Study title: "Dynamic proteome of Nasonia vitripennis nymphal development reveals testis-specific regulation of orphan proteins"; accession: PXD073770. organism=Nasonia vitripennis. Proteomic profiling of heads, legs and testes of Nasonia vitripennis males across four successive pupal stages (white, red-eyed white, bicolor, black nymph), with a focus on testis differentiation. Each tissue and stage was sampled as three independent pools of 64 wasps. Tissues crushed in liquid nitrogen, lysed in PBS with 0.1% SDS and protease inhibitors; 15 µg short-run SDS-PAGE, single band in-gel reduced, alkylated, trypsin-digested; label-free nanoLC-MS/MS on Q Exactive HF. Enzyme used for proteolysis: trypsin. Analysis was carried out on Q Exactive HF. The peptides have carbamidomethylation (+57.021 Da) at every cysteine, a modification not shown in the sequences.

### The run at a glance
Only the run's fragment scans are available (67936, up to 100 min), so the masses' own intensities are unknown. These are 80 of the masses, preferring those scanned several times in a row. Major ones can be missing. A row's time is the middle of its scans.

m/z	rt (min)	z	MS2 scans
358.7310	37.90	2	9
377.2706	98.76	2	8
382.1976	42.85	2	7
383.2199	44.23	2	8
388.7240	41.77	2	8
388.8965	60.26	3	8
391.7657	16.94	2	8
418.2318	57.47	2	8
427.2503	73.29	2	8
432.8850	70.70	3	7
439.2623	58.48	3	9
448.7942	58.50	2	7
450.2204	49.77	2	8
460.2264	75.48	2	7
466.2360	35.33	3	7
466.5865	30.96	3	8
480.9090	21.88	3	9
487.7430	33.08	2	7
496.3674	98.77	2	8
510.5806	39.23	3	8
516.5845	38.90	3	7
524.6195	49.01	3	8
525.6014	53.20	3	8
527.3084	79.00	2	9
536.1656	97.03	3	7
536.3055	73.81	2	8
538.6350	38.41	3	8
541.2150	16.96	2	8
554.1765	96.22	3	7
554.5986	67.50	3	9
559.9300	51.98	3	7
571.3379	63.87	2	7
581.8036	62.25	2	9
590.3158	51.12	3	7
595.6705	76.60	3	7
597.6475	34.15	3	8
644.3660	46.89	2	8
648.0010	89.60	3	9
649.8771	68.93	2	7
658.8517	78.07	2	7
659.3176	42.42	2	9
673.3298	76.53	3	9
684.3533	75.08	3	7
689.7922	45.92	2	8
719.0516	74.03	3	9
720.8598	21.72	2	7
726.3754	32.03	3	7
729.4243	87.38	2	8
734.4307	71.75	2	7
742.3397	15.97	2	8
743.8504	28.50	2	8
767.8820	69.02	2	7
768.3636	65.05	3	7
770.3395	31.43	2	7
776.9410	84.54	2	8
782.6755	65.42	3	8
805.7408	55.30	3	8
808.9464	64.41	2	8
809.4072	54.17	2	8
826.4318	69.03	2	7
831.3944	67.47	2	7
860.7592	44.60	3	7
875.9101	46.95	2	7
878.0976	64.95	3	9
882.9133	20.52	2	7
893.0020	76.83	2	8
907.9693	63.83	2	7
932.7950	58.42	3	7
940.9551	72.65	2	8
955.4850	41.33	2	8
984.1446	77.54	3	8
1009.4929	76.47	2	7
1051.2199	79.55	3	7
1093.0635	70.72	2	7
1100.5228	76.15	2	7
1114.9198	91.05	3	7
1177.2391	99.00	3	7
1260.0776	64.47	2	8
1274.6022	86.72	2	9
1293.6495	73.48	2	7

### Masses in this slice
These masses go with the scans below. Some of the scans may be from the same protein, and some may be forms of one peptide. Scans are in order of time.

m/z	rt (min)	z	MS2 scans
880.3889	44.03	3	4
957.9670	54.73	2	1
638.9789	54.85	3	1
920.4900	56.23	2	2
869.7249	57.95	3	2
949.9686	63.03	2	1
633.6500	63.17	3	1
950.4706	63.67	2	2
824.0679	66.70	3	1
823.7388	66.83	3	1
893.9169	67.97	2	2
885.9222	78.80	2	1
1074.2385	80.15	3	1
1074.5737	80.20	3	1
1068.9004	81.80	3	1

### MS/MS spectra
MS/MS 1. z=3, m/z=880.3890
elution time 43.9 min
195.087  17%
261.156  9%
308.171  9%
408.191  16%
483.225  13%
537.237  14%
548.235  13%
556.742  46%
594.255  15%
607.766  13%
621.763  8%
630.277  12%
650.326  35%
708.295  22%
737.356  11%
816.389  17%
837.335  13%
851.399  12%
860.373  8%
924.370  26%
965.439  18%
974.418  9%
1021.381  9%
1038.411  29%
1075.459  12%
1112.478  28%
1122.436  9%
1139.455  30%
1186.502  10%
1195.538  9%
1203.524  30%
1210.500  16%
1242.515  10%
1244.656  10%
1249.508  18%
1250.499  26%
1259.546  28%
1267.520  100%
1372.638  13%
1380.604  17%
Shortlist: {"GHLDNISNNM[Oxidation]FIGATNSENGEM[Oxidation]NK": "near certain"}
Source protein: Aconitate hydratase, mitochondrial (A0A7M7IW42)
Matched peaks:
- 195.087: b2
- 261.156: y2
- 308.171: b3
- 408.191: y3
- 483.225: b9^2+
- 537.237: b5
- 556.742: b10^2+
- 594.255: y5
- 621.763: b11-NH3^2+
- 630.277: b11^2+
- 650.326: b6
- 708.295: y6
- 737.356: b7
- 837.335: y7
- 851.399: b8
- 860.373: y8-CH4SO
- 924.370: y8
- 965.439: b9
- 974.418: y9-CH4SO
- 1021.381: y9-NH3
- 1038.411: y9
- 1075.459: y10-CH4SO
- 1112.478: b10
- 1122.436: y10-NH3
- 1139.455: y10
- 1203.524: y12-CH4SO
- 1210.500: y11
- 1242.515: b11-NH3
- 1249.508: y12-H2O
- 1250.499: y12-NH3
- 1259.546: b11
- 1267.520: y12
- 1372.638: b12
- 1380.604: y13

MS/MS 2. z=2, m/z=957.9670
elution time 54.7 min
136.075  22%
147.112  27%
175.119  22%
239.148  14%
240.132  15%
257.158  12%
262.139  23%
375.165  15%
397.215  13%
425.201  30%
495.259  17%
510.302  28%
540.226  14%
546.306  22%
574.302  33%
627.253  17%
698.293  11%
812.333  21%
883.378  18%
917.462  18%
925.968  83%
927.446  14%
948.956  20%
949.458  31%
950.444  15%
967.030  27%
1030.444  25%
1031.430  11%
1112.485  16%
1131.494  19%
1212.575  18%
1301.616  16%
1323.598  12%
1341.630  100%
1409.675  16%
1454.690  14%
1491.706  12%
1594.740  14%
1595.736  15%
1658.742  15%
Shortlist: {"KQGM[Oxidation]LPLTFANASDYDK": "near certain"}
Source protein: Aconitate hydratase, mitochondrial (A0A7M7IW42)
Matched peaks:
- 136.075: imm(Y)
- 147.112: y1
- 239.148: b2-H2O
- 240.132: b2-NH3
- 257.158: b2
- 262.139: y2
- 397.215: b4-CH4SO
- 425.201: y3
- 510.302: b5-CH4SO
- 540.226: y4
- 546.306: a5
- 574.302: b5
- 627.253: y5
- 698.293: y6
- 812.333: y7
- 883.378: y8
- 925.968: parent-CH4SO^2+
- 948.956: parent-H2O^2+
- 949.458: parent-NH3^2+
- 1030.444: y9
- 1131.494: y10
- 1323.598: y12-H2O
- 1341.630: y12
- 1454.690: y13
- 1658.742: y15

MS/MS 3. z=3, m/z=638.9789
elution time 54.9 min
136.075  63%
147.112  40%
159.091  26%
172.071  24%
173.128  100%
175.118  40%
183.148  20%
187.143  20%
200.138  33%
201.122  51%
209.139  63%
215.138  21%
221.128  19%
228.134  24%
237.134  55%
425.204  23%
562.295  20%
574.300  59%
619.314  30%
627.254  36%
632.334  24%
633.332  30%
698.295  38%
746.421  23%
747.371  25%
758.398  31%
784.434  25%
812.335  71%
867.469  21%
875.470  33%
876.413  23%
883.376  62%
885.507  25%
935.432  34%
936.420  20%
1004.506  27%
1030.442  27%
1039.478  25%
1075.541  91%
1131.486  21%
The same neutral mass as scan 2, at another charge and at about the same time. Shared peaks include that scan's y1, y3, y5, y6, y7, y8, y9 and y10.
Shortlist: {"KQGM[Oxidation]LPLTFANASDYDK": "near certain"}
Source protein: Aconitate hydratase, mitochondrial (A0A7M7IW42)
Matched peaks:
- 136.075: imm(Y)
- 147.112: y1
- 425.204: y3
- 574.300: b5
- 627.254: y5
- 698.295: y6
- 784.434: b7
- 812.335: y7
- 867.469: b8-H2O
- 883.376: y8
- 1030.442: y9
- 1131.486: y10

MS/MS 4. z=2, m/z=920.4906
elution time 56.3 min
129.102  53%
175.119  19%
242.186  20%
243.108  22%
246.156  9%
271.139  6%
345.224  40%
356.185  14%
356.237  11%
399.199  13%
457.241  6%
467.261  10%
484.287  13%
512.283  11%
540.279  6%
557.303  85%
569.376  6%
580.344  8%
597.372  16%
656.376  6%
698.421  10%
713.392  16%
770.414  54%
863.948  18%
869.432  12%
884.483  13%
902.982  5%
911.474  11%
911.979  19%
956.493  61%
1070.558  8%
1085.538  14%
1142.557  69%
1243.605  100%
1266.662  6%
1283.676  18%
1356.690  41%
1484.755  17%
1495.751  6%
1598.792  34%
Shortlist: {"IKNQLTGEWGGVPDVAR": "near certain"}
Source protein: Aconitate hydratase, mitochondrial (A0A7M7IW42)
Matched peaks:
- 175.119: y1
- 242.186: b2
- 243.108: int NQ
- 246.156: y2
- 345.224: y3
- 457.241: int NQLT
- 467.261: b4-NH3
- 484.287: b4
- 540.279: y5-NH3
- 557.303: y5
- 569.376: a5
- 580.344: b5-NH3
- 597.372: b5
- 656.376: y6
- 698.421: b6
- 713.392: y7
- 770.414: y8
- 863.948: y16^2+
- 884.483: b8
- 911.979: parent-NH3^2+
- 956.493: y9
- 1070.558: b9
- 1085.538: y10
- 1142.557: y11
- 1243.605: y12
- 1283.676: b12
- 1356.690: y13
- 1484.755: y14
- 1495.751: b14
- 1598.792: y15

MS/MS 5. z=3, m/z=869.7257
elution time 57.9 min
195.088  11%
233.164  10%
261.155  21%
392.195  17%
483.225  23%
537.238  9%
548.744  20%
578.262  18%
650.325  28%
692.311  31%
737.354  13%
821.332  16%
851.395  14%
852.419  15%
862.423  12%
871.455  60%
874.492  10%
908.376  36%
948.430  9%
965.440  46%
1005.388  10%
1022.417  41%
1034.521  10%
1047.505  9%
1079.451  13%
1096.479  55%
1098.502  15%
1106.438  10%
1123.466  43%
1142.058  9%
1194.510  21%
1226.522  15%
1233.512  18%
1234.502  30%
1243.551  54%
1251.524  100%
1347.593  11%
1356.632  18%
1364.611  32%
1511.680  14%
Relative to scan 1, the neutral mass is about 31.99 Da lighter. The peaks in common include scan 1's b2, b5, b6, b7, b8, b9, b9^2+ and y2.
Shortlist: {"GHLDNISNNMFIGATNSENGEMNK": "near certain"}
Source protein: Aconitate hydratase, mitochondrial (A0A7M7IW42)
Matched peaks:
- 195.088: b2
- 261.155: y2
- 392.195: y3
- 483.225: b9^2+
- 537.238: b5
- 548.744: b10^2+
- 578.262: y5
- 650.325: b6
- 737.354: b7
- 851.395: b8
- 908.376: y8
- 965.440: b9
- 1005.388: y9-NH3
- 1022.417: y9
- 1079.451: b10-NH3
- 1096.479: b10
- 1106.438: y10-NH3
- 1123.466: y10
- 1194.510: y11
- 1226.522: b11-NH3
- 1233.512: y12-H2O
- 1234.502: y12-NH3
- 1243.551: b11
- 1251.524: y12
- 1347.593: y13-NH3
- 1356.632: b12
- 1364.611: y13
- 1511.680: y14

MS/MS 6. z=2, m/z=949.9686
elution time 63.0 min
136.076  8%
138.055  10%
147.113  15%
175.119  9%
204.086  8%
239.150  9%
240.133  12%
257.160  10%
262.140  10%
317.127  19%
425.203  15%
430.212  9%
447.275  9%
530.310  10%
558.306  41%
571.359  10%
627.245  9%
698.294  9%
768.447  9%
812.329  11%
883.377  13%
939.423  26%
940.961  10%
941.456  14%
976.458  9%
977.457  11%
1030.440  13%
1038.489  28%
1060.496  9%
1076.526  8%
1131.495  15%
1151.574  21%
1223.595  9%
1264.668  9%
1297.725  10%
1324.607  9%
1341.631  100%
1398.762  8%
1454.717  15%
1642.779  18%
Compared with scan 3, the neutral mass is about 15.99 Da lighter. Shared peaks include scan 3's y1, y3, y6, y8, y9 and y10. Shifted by that mass: that scan's b5 to 558.306, b7 to 768.447.
Shortlist: {"KQGMLPLTFANASDYDK": "near certain"}
Source protein: Aconitate hydratase, mitochondrial (A0A7M7IW42)
Matched peaks:
- 136.076: imm(Y)
- 147.113: y1
- 239.150: b2-H2O
- 240.133: b2-NH3
- 257.160: b2
- 262.140: y2
- 317.127: int QGM
- 425.203: y3
- 430.212: int QGML
- 530.310: a5
- 558.306: b5
- 698.294: y6
- 768.447: b7
- 883.377: y8
- 940.961: parent-H2O^2+
- 941.456: parent-NH3^2+
- 1030.440: y9
- 1131.495: y10
- 1324.607: y12-NH3
- 1341.631: y12
- 1454.717: y13
- 1642.779: y15

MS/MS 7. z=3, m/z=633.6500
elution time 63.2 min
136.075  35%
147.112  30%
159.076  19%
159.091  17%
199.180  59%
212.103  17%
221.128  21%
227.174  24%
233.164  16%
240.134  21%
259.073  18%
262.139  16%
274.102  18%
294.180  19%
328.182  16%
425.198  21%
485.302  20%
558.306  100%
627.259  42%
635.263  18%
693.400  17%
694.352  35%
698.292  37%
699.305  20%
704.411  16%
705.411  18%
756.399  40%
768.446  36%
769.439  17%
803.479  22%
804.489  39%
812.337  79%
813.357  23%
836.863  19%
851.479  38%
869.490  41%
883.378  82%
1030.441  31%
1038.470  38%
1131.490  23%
The same neutral mass as scan 6, in a different charge state and at about the same time. Shared peaks include scan 6's b7, y1, y2, y3, y6, y8, y9 and y10.
Shortlist: {"KQGMLPLTFANASDYDK": "near certain"}
Source protein: Aconitate hydratase, mitochondrial (A0A7M7IW42)
Matched peaks:
- 136.075: imm(Y)
- 147.112: y1
- 159.076: int AS
- 240.134: b2-NH3
- 262.139: y2
- 274.102: int ASD
- 328.182: b6^2+
- 425.198: y3
- 558.306: b5
- 627.259: y5
- 698.292: y6
- 768.446: b7
- 812.337: y7
- 851.479: b8-H2O
- 869.490: b8
- 883.378: y8
- 1030.441: y9
- 1131.490: y10

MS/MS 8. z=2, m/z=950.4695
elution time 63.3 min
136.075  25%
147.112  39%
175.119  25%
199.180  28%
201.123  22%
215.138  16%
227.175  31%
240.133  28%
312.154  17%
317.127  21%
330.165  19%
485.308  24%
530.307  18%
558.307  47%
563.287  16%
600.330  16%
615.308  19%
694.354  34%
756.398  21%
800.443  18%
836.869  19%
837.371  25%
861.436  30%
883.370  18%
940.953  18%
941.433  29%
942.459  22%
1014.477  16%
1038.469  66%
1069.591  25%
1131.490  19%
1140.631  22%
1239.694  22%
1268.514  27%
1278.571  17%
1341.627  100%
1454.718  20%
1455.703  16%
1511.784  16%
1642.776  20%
Shortlist: {"KQGMLPLTFANASDYDK picked at isotope +1": "very likely"}
Source protein: Aconitate hydratase, mitochondrial (A0A7M7IW42)
Matched peaks:
- 136.075: imm(Y)
- 147.112: y1
- 240.133: b2-NH3
- 317.127: int QGM
- 530.307: a5
- 558.307: b5
- 883.370: y8
- 940.953: parent-H2O^2+
- 1069.591: b10-H2O
- 1131.490: y10
- 1341.627: y12
- 1454.718: y13
- 1642.776: y15

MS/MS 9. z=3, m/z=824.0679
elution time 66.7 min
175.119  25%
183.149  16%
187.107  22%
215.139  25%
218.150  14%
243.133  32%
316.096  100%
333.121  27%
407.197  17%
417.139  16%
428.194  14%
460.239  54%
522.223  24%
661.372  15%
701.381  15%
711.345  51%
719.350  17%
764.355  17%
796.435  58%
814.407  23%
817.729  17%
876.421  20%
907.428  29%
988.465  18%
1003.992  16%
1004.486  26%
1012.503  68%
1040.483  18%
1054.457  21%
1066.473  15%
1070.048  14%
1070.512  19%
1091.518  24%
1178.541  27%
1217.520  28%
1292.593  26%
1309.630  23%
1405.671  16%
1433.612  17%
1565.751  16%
Shortlist: {"QGM[Oxidation]LPLTFANASDYDKIQPTDK picked at isotope +1": "very likely"}
Source protein: Aconitate hydratase, mitochondrial (A0A7M7IW42)
Matched peaks:
- 316.096: b3-NH3
- 333.121: b3
- 428.194: b4-H2O
- 460.239: y4
- 701.381: y6
- 817.729: parent-H2O^3+
- 907.428: y16^2+
- 1003.992: y18-NH3^2+
- 1004.486: y18-NH3^2+ M+1
- 1012.503: y18^2+
- 1292.593: y11-NH3
- 1309.630: y11
- 1565.751: y14

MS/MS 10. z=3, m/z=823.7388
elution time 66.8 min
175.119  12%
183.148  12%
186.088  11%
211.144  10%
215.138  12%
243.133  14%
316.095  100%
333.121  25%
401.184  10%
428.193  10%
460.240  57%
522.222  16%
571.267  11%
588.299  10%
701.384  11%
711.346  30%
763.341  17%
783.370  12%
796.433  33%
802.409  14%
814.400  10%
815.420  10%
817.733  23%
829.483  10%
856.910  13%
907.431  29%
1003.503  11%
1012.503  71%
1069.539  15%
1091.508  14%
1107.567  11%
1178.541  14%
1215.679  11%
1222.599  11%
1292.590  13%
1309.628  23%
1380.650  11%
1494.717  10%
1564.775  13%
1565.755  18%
Shortlist: {"QGM[Oxidation]LPLTFANASDYDKIQPTDK": "near certain"}
Source protein: Aconitate hydratase, mitochondrial (A0A7M7IW42)
Matched peaks:
- 183.148: int LP-CO
- 186.088: b2
- 211.144: int LP
- 215.138: int LT
- 316.095: b3-NH3
- 333.121: b3
- 428.193: b4-H2O
- 460.240: y4
- 522.222: int DYDK
- 571.267: y5-NH3
- 588.299: y5
- 701.384: y6
- 783.370: y14^2+
- 802.409: parent-CH4SO^3+
- 817.733: parent-H2O^3+
- 829.483: y7
- 856.910: y15^2+
- 907.431: y16^2+
- 1003.503: y18-H2O^2+
- 1012.503: y18^2+
- 1107.567: y9
- 1222.599: y10
- 1292.590: y11-NH3
- 1309.628: y11
- 1380.650: y12
- 1494.717: y13
- 1565.755: y14

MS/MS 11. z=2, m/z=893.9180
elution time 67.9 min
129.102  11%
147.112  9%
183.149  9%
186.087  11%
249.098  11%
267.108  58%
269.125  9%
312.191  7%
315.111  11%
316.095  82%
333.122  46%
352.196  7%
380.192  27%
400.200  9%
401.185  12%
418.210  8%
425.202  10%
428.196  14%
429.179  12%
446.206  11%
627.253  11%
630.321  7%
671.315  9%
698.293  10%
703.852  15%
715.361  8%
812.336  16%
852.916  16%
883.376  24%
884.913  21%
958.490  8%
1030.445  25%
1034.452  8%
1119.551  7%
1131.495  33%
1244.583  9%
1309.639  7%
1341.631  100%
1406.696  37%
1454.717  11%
Against scan 3, this peptide measures about 128.09 Da lighter. Recurring here: scan 3's y1, y3, y5, y6, y7, y8, y9 and y10. Moved by the same mass: that scan's b5 to 446.206 (b4 here).
Shortlist: {"QGM[Oxidation]LPLTFANASDYDK": "near certain"}
Source protein: Aconitate hydratase, mitochondrial (A0A7M7IW42)
Matched peaks:
- 129.102: y1-H2O
- 147.112: y1
- 186.087: b2
- 269.125: b3-CH4SO
- 312.191: int PLT
- 315.111: b3-H2O
- 316.095: b3-NH3
- 333.122: b3
- 418.210: a4
- 425.202: y3
- 428.196: b4-H2O
- 429.179: b4-NH3
- 446.206: b4
- 627.253: y5
- 671.315: y12^2+
- 698.293: y6
- 812.336: y7
- 883.376: y8
- 884.913: parent-H2O^2+
- 1030.445: y9
- 1131.495: y10
- 1244.583: y11
- 1341.631: y12
- 1454.717: y13

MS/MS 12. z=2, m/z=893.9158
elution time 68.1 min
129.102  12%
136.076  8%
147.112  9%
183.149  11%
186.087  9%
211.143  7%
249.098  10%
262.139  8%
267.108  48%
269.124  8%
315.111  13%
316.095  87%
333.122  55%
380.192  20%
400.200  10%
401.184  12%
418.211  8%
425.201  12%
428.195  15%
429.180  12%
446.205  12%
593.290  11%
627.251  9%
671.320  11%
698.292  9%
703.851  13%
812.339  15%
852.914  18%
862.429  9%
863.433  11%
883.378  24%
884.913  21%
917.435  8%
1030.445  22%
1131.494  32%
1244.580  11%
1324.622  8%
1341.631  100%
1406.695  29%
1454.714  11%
The same precursor as scan 11 and at about the same time. Shared peaks include scan 11's y7, y8, y9, y10, y11, y12, y12^2+ and y13.
Shortlist: {"QGM[Oxidation]LPLTFANASDYDK": "near certain"}
Source protein: Aconitate hydratase, mitochondrial (A0A7M7IW42)
Matched peaks:
- 129.102: y1-H2O
- 136.076: imm(Y)
- 147.112: y1
- 183.149: int LP-CO
- 186.087: b2
- 211.143: int LP
- 262.139: y2
- 269.124: b3-CH4SO
- 315.111: b3-H2O
- 316.095: b3-NH3
- 333.122: b3
- 418.211: a4
- 425.201: y3
- 428.195: b4-H2O
- 429.180: b4-NH3
- 446.205: b4
- 671.320: y12^2+
- 698.292: y6
- 812.339: y7
- 883.378: y8
- 884.913: parent-H2O^2+
- 1030.445: y9
- 1131.494: y10
- 1244.580: y11
- 1341.631: y12
- 1454.714: y13

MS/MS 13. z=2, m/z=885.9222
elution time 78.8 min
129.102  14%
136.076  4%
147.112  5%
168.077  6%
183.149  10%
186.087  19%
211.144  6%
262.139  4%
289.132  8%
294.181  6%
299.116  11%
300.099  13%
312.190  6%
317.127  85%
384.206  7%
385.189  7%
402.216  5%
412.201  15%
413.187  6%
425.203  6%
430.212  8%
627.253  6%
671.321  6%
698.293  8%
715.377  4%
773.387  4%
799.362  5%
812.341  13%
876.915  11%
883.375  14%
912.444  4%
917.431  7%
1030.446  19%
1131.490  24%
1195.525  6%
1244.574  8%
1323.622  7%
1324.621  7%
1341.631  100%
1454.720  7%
Against scan 12, the neutral mass is about 15.99 Da lighter. Shared peaks include scan 12's y7, y8, y9, y10, y11, y12, y12^2+ and y13. Shifted by that mass: scan 12's b3 to 317.127, b4 to 430.212.
Shortlist: {"QGMLPLTFANASDYDK": "near certain"}
Source protein: Aconitate hydratase, mitochondrial (A0A7M7IW42)
Matched peaks:
- 129.102: y1-H2O
- 136.076: imm(Y)
- 147.112: y1
- 168.077: b2-H2O
- 183.149: int LP-CO
- 186.087: b2
- 211.144: int LP
- 262.139: y2
- 289.132: a3
- 294.181: int PLT-H2O
- 299.116: b3-H2O
- 300.099: b3-NH3
- 312.190: int PLT
- 317.127: b3
- 402.216: a4
- 412.201: b4-H2O
- 413.187: b4-NH3
- 425.203: y3
- 430.212: b4
- 627.253: y5
- 671.321: y12^2+
- 698.293: y6
- 812.341: y7
- 876.915: parent-H2O^2+
- 883.375: y8
- 1030.446: y9
- 1131.490: y10
- 1244.574: y11
- 1323.622: y12-H2O
- 1324.621: y12-NH3
- 1341.631: y12
- 1454.720: y13

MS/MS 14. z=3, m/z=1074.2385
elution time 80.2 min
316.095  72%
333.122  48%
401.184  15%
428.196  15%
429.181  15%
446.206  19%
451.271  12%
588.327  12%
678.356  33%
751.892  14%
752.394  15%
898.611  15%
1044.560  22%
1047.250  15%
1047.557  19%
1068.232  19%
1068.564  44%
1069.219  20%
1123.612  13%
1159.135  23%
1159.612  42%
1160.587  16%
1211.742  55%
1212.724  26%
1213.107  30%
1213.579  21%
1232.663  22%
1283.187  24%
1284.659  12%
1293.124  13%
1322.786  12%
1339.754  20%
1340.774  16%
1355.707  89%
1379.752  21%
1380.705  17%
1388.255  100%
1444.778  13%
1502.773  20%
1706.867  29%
Relative to scan 10, this peptide measures about 751.50 Da heavier. Shared peaks include scan 10's b3. Shifted by that mass, divided by the ion's charge: that scan's y4 to 1211.742 (y11 here), y14^2+ to 1159.135 (y21^2+ here), y15^2+ to 1232.663 (y22^2+ here), y16^2+ to 1283.187 (y23^2+ here), y18^2+ to 1388.255 (y25^2+ here).
Shortlist: {"QGM[Oxidation]LPLTFANASDYDKIQPTDKINILGLK": "very likely"}
Source protein: Aconitate hydratase, mitochondrial (A0A7M7IW42)
Matched peaks:
- 316.095: b3-NH3
- 333.122: b3
- 428.196: b4-H2O
- 429.181: b4-NH3
- 446.206: b4
- 898.611: y8
- 1068.232: parent-H2O^3+
- 1068.564: parent-NH3^3+
- 1123.612: y20^2+
- 1159.135: y21^2+
- 1160.587: b11
- 1211.742: y11
- 1232.663: y22^2+
- 1283.187: y23^2+
- 1322.786: y12-NH3
- 1379.752: y25-NH3^2+
- 1388.255: y25^2+
- 1444.778: y26^2+
Probable co-eluting peptide: ATISNM[Oxidation]CPEYGATVGFFPVDQQSLHYLR, charge 3, m/z 1073.18; its peaks: y3 451.271, y4 588.327, y8 1044.560, y11 1355.707, y12 1502.773, y14 1706.867

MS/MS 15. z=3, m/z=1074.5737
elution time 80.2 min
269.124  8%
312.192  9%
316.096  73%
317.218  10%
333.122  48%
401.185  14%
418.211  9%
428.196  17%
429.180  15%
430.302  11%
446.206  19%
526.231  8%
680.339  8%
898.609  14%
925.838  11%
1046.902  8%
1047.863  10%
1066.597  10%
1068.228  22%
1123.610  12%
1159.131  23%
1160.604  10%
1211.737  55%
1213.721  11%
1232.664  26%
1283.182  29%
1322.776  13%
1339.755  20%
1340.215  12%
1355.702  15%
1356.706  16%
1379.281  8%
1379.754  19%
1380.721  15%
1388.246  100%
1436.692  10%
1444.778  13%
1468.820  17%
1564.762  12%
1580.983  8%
Shortlist: {"QGM[Oxidation]LPLTFANASDYDKIQPTDKINILGLK picked at isotope +1": "very likely"}
Source protein: Aconitate hydratase, mitochondrial (A0A7M7IW42)
Matched peaks:
- 269.124: b3-CH4SO
- 312.192: int PLT
- 316.096: b3-NH3
- 317.218: y3
- 333.122: b3
- 418.211: a4
- 428.196: b4-H2O
- 429.180: b4-NH3
- 430.302: y4
- 446.206: b4
- 526.231: b5-NH3
- 898.609: y8
- 1066.597: y19^2+
- 1068.228: parent-H2O^3+
- 1123.610: y20^2+
- 1159.131: y21^2+
- 1211.737: y11
- 1232.664: y22^2+
- 1283.182: y23^2+
- 1322.776: y12-NH3
- 1379.754: y25-NH3^2+
- 1388.246: y25^2+
- 1444.778: y26^2+
- 1580.983: y14

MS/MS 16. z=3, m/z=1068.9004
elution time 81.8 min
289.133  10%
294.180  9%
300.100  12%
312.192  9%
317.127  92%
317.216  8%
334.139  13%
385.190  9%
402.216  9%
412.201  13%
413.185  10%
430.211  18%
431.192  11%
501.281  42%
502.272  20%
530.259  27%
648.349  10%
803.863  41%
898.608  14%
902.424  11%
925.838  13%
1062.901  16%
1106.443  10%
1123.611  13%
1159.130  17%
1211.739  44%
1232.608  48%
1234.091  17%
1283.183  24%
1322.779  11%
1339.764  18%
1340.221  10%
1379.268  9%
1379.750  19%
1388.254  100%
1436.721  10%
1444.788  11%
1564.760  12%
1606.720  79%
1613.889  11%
Relative to scan 14, the neutral mass is about 16.01 Da lighter. Recurring here: that scan's y8, y11, y20^2+, y21^2+, y23^2+, y25^2+ and y26^2+.
Shortlist: {"QGMLPLTFANASDYDKIQPTDKINILGLK": "very likely"}
Source protein: Aconitate hydratase, mitochondrial (A0A7M7IW42)
Matched peaks:
- 289.133: a3
- 294.180: int PLT-H2O
- 300.100: b3-NH3
- 312.192: int PLT
- 317.127: b3
- 317.216: y3
- 402.216: a4
- 412.201: b4-H2O
- 413.185: b4-NH3
- 430.211: b4
- 898.608: y8
- 1062.901: parent-H2O^3+
- 1123.611: y20^2+
- 1159.130: y21^2+
- 1211.739: y11
- 1283.183: y23^2+
- 1322.779: y12-NH3
- 1379.750: y25-NH3^2+
- 1388.254: y25^2+
- 1444.788: y26^2+
- 1606.720: b15-H2O

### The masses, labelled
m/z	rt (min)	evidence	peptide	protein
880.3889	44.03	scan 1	GHLDNISNNM[Oxidation]FIGATNSENGEM[Oxidation]NK	Aconitate hydratase, mitochondrial (A0A7M7IW42)
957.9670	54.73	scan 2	KQGM[Oxidation]LPLTFANASDYDK	Aconitate hydratase, mitochondrial (A0A7M7IW42)
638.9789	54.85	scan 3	KQGM[Oxidation]LPLTFANASDYDK	Aconitate hydratase, mitochondrial (A0A7M7IW42)
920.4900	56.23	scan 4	IKNQLTGEWGGVPDVAR	Aconitate hydratase, mitochondrial (A0A7M7IW42)
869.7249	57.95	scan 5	GHLDNISNNMFIGATNSENGEMNK	Aconitate hydratase, mitochondrial (A0A7M7IW42)
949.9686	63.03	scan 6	KQGMLPLTFANASDYDK	Aconitate hydratase, mitochondrial (A0A7M7IW42)
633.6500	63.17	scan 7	KQGMLPLTFANASDYDK	Aconitate hydratase, mitochondrial (A0A7M7IW42)
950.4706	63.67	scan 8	KQGMLPLTFANASDYDK picked at isotope +1	Aconitate hydratase, mitochondrial (A0A7M7IW42)
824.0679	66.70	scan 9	QGM[Oxidation]LPLTFANASDYDKIQPTDK picked at isotope +1	Aconitate hydratase, mitochondrial (A0A7M7IW42)
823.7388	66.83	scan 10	QGM[Oxidation]LPLTFANASDYDKIQPTDK	Aconitate hydratase, mitochondrial (A0A7M7IW42)
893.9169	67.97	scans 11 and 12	QGM[Oxidation]LPLTFANASDYDK	Aconitate hydratase, mitochondrial (A0A7M7IW42)
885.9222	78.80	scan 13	QGMLPLTFANASDYDK	Aconitate hydratase, mitochondrial (A0A7M7IW42)
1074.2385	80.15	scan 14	QGM[Oxidation]LPLTFANASDYDKIQPTDKINILGLK	Aconitate hydratase, mitochondrial (A0A7M7IW42)
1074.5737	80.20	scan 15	QGM[Oxidation]LPLTFANASDYDKIQPTDKINILGLK picked at isotope +1	Aconitate hydratase, mitochondrial (A0A7M7IW42)
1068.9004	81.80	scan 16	QGMLPLTFANASDYDKIQPTDKINILGLK	Aconitate hydratase, mitochondrial (A0A7M7IW42)

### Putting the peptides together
- Scans 1, 2, 3, 4, 5, 6, 7, 8, 9, 10, 11, 12, 13, 14, 15 and 16: 6 peptides of Aconitate hydratase, mitochondrial (A0A7M7IW42). These scans cover residues 614-654 and 707-736 of its 788 residues.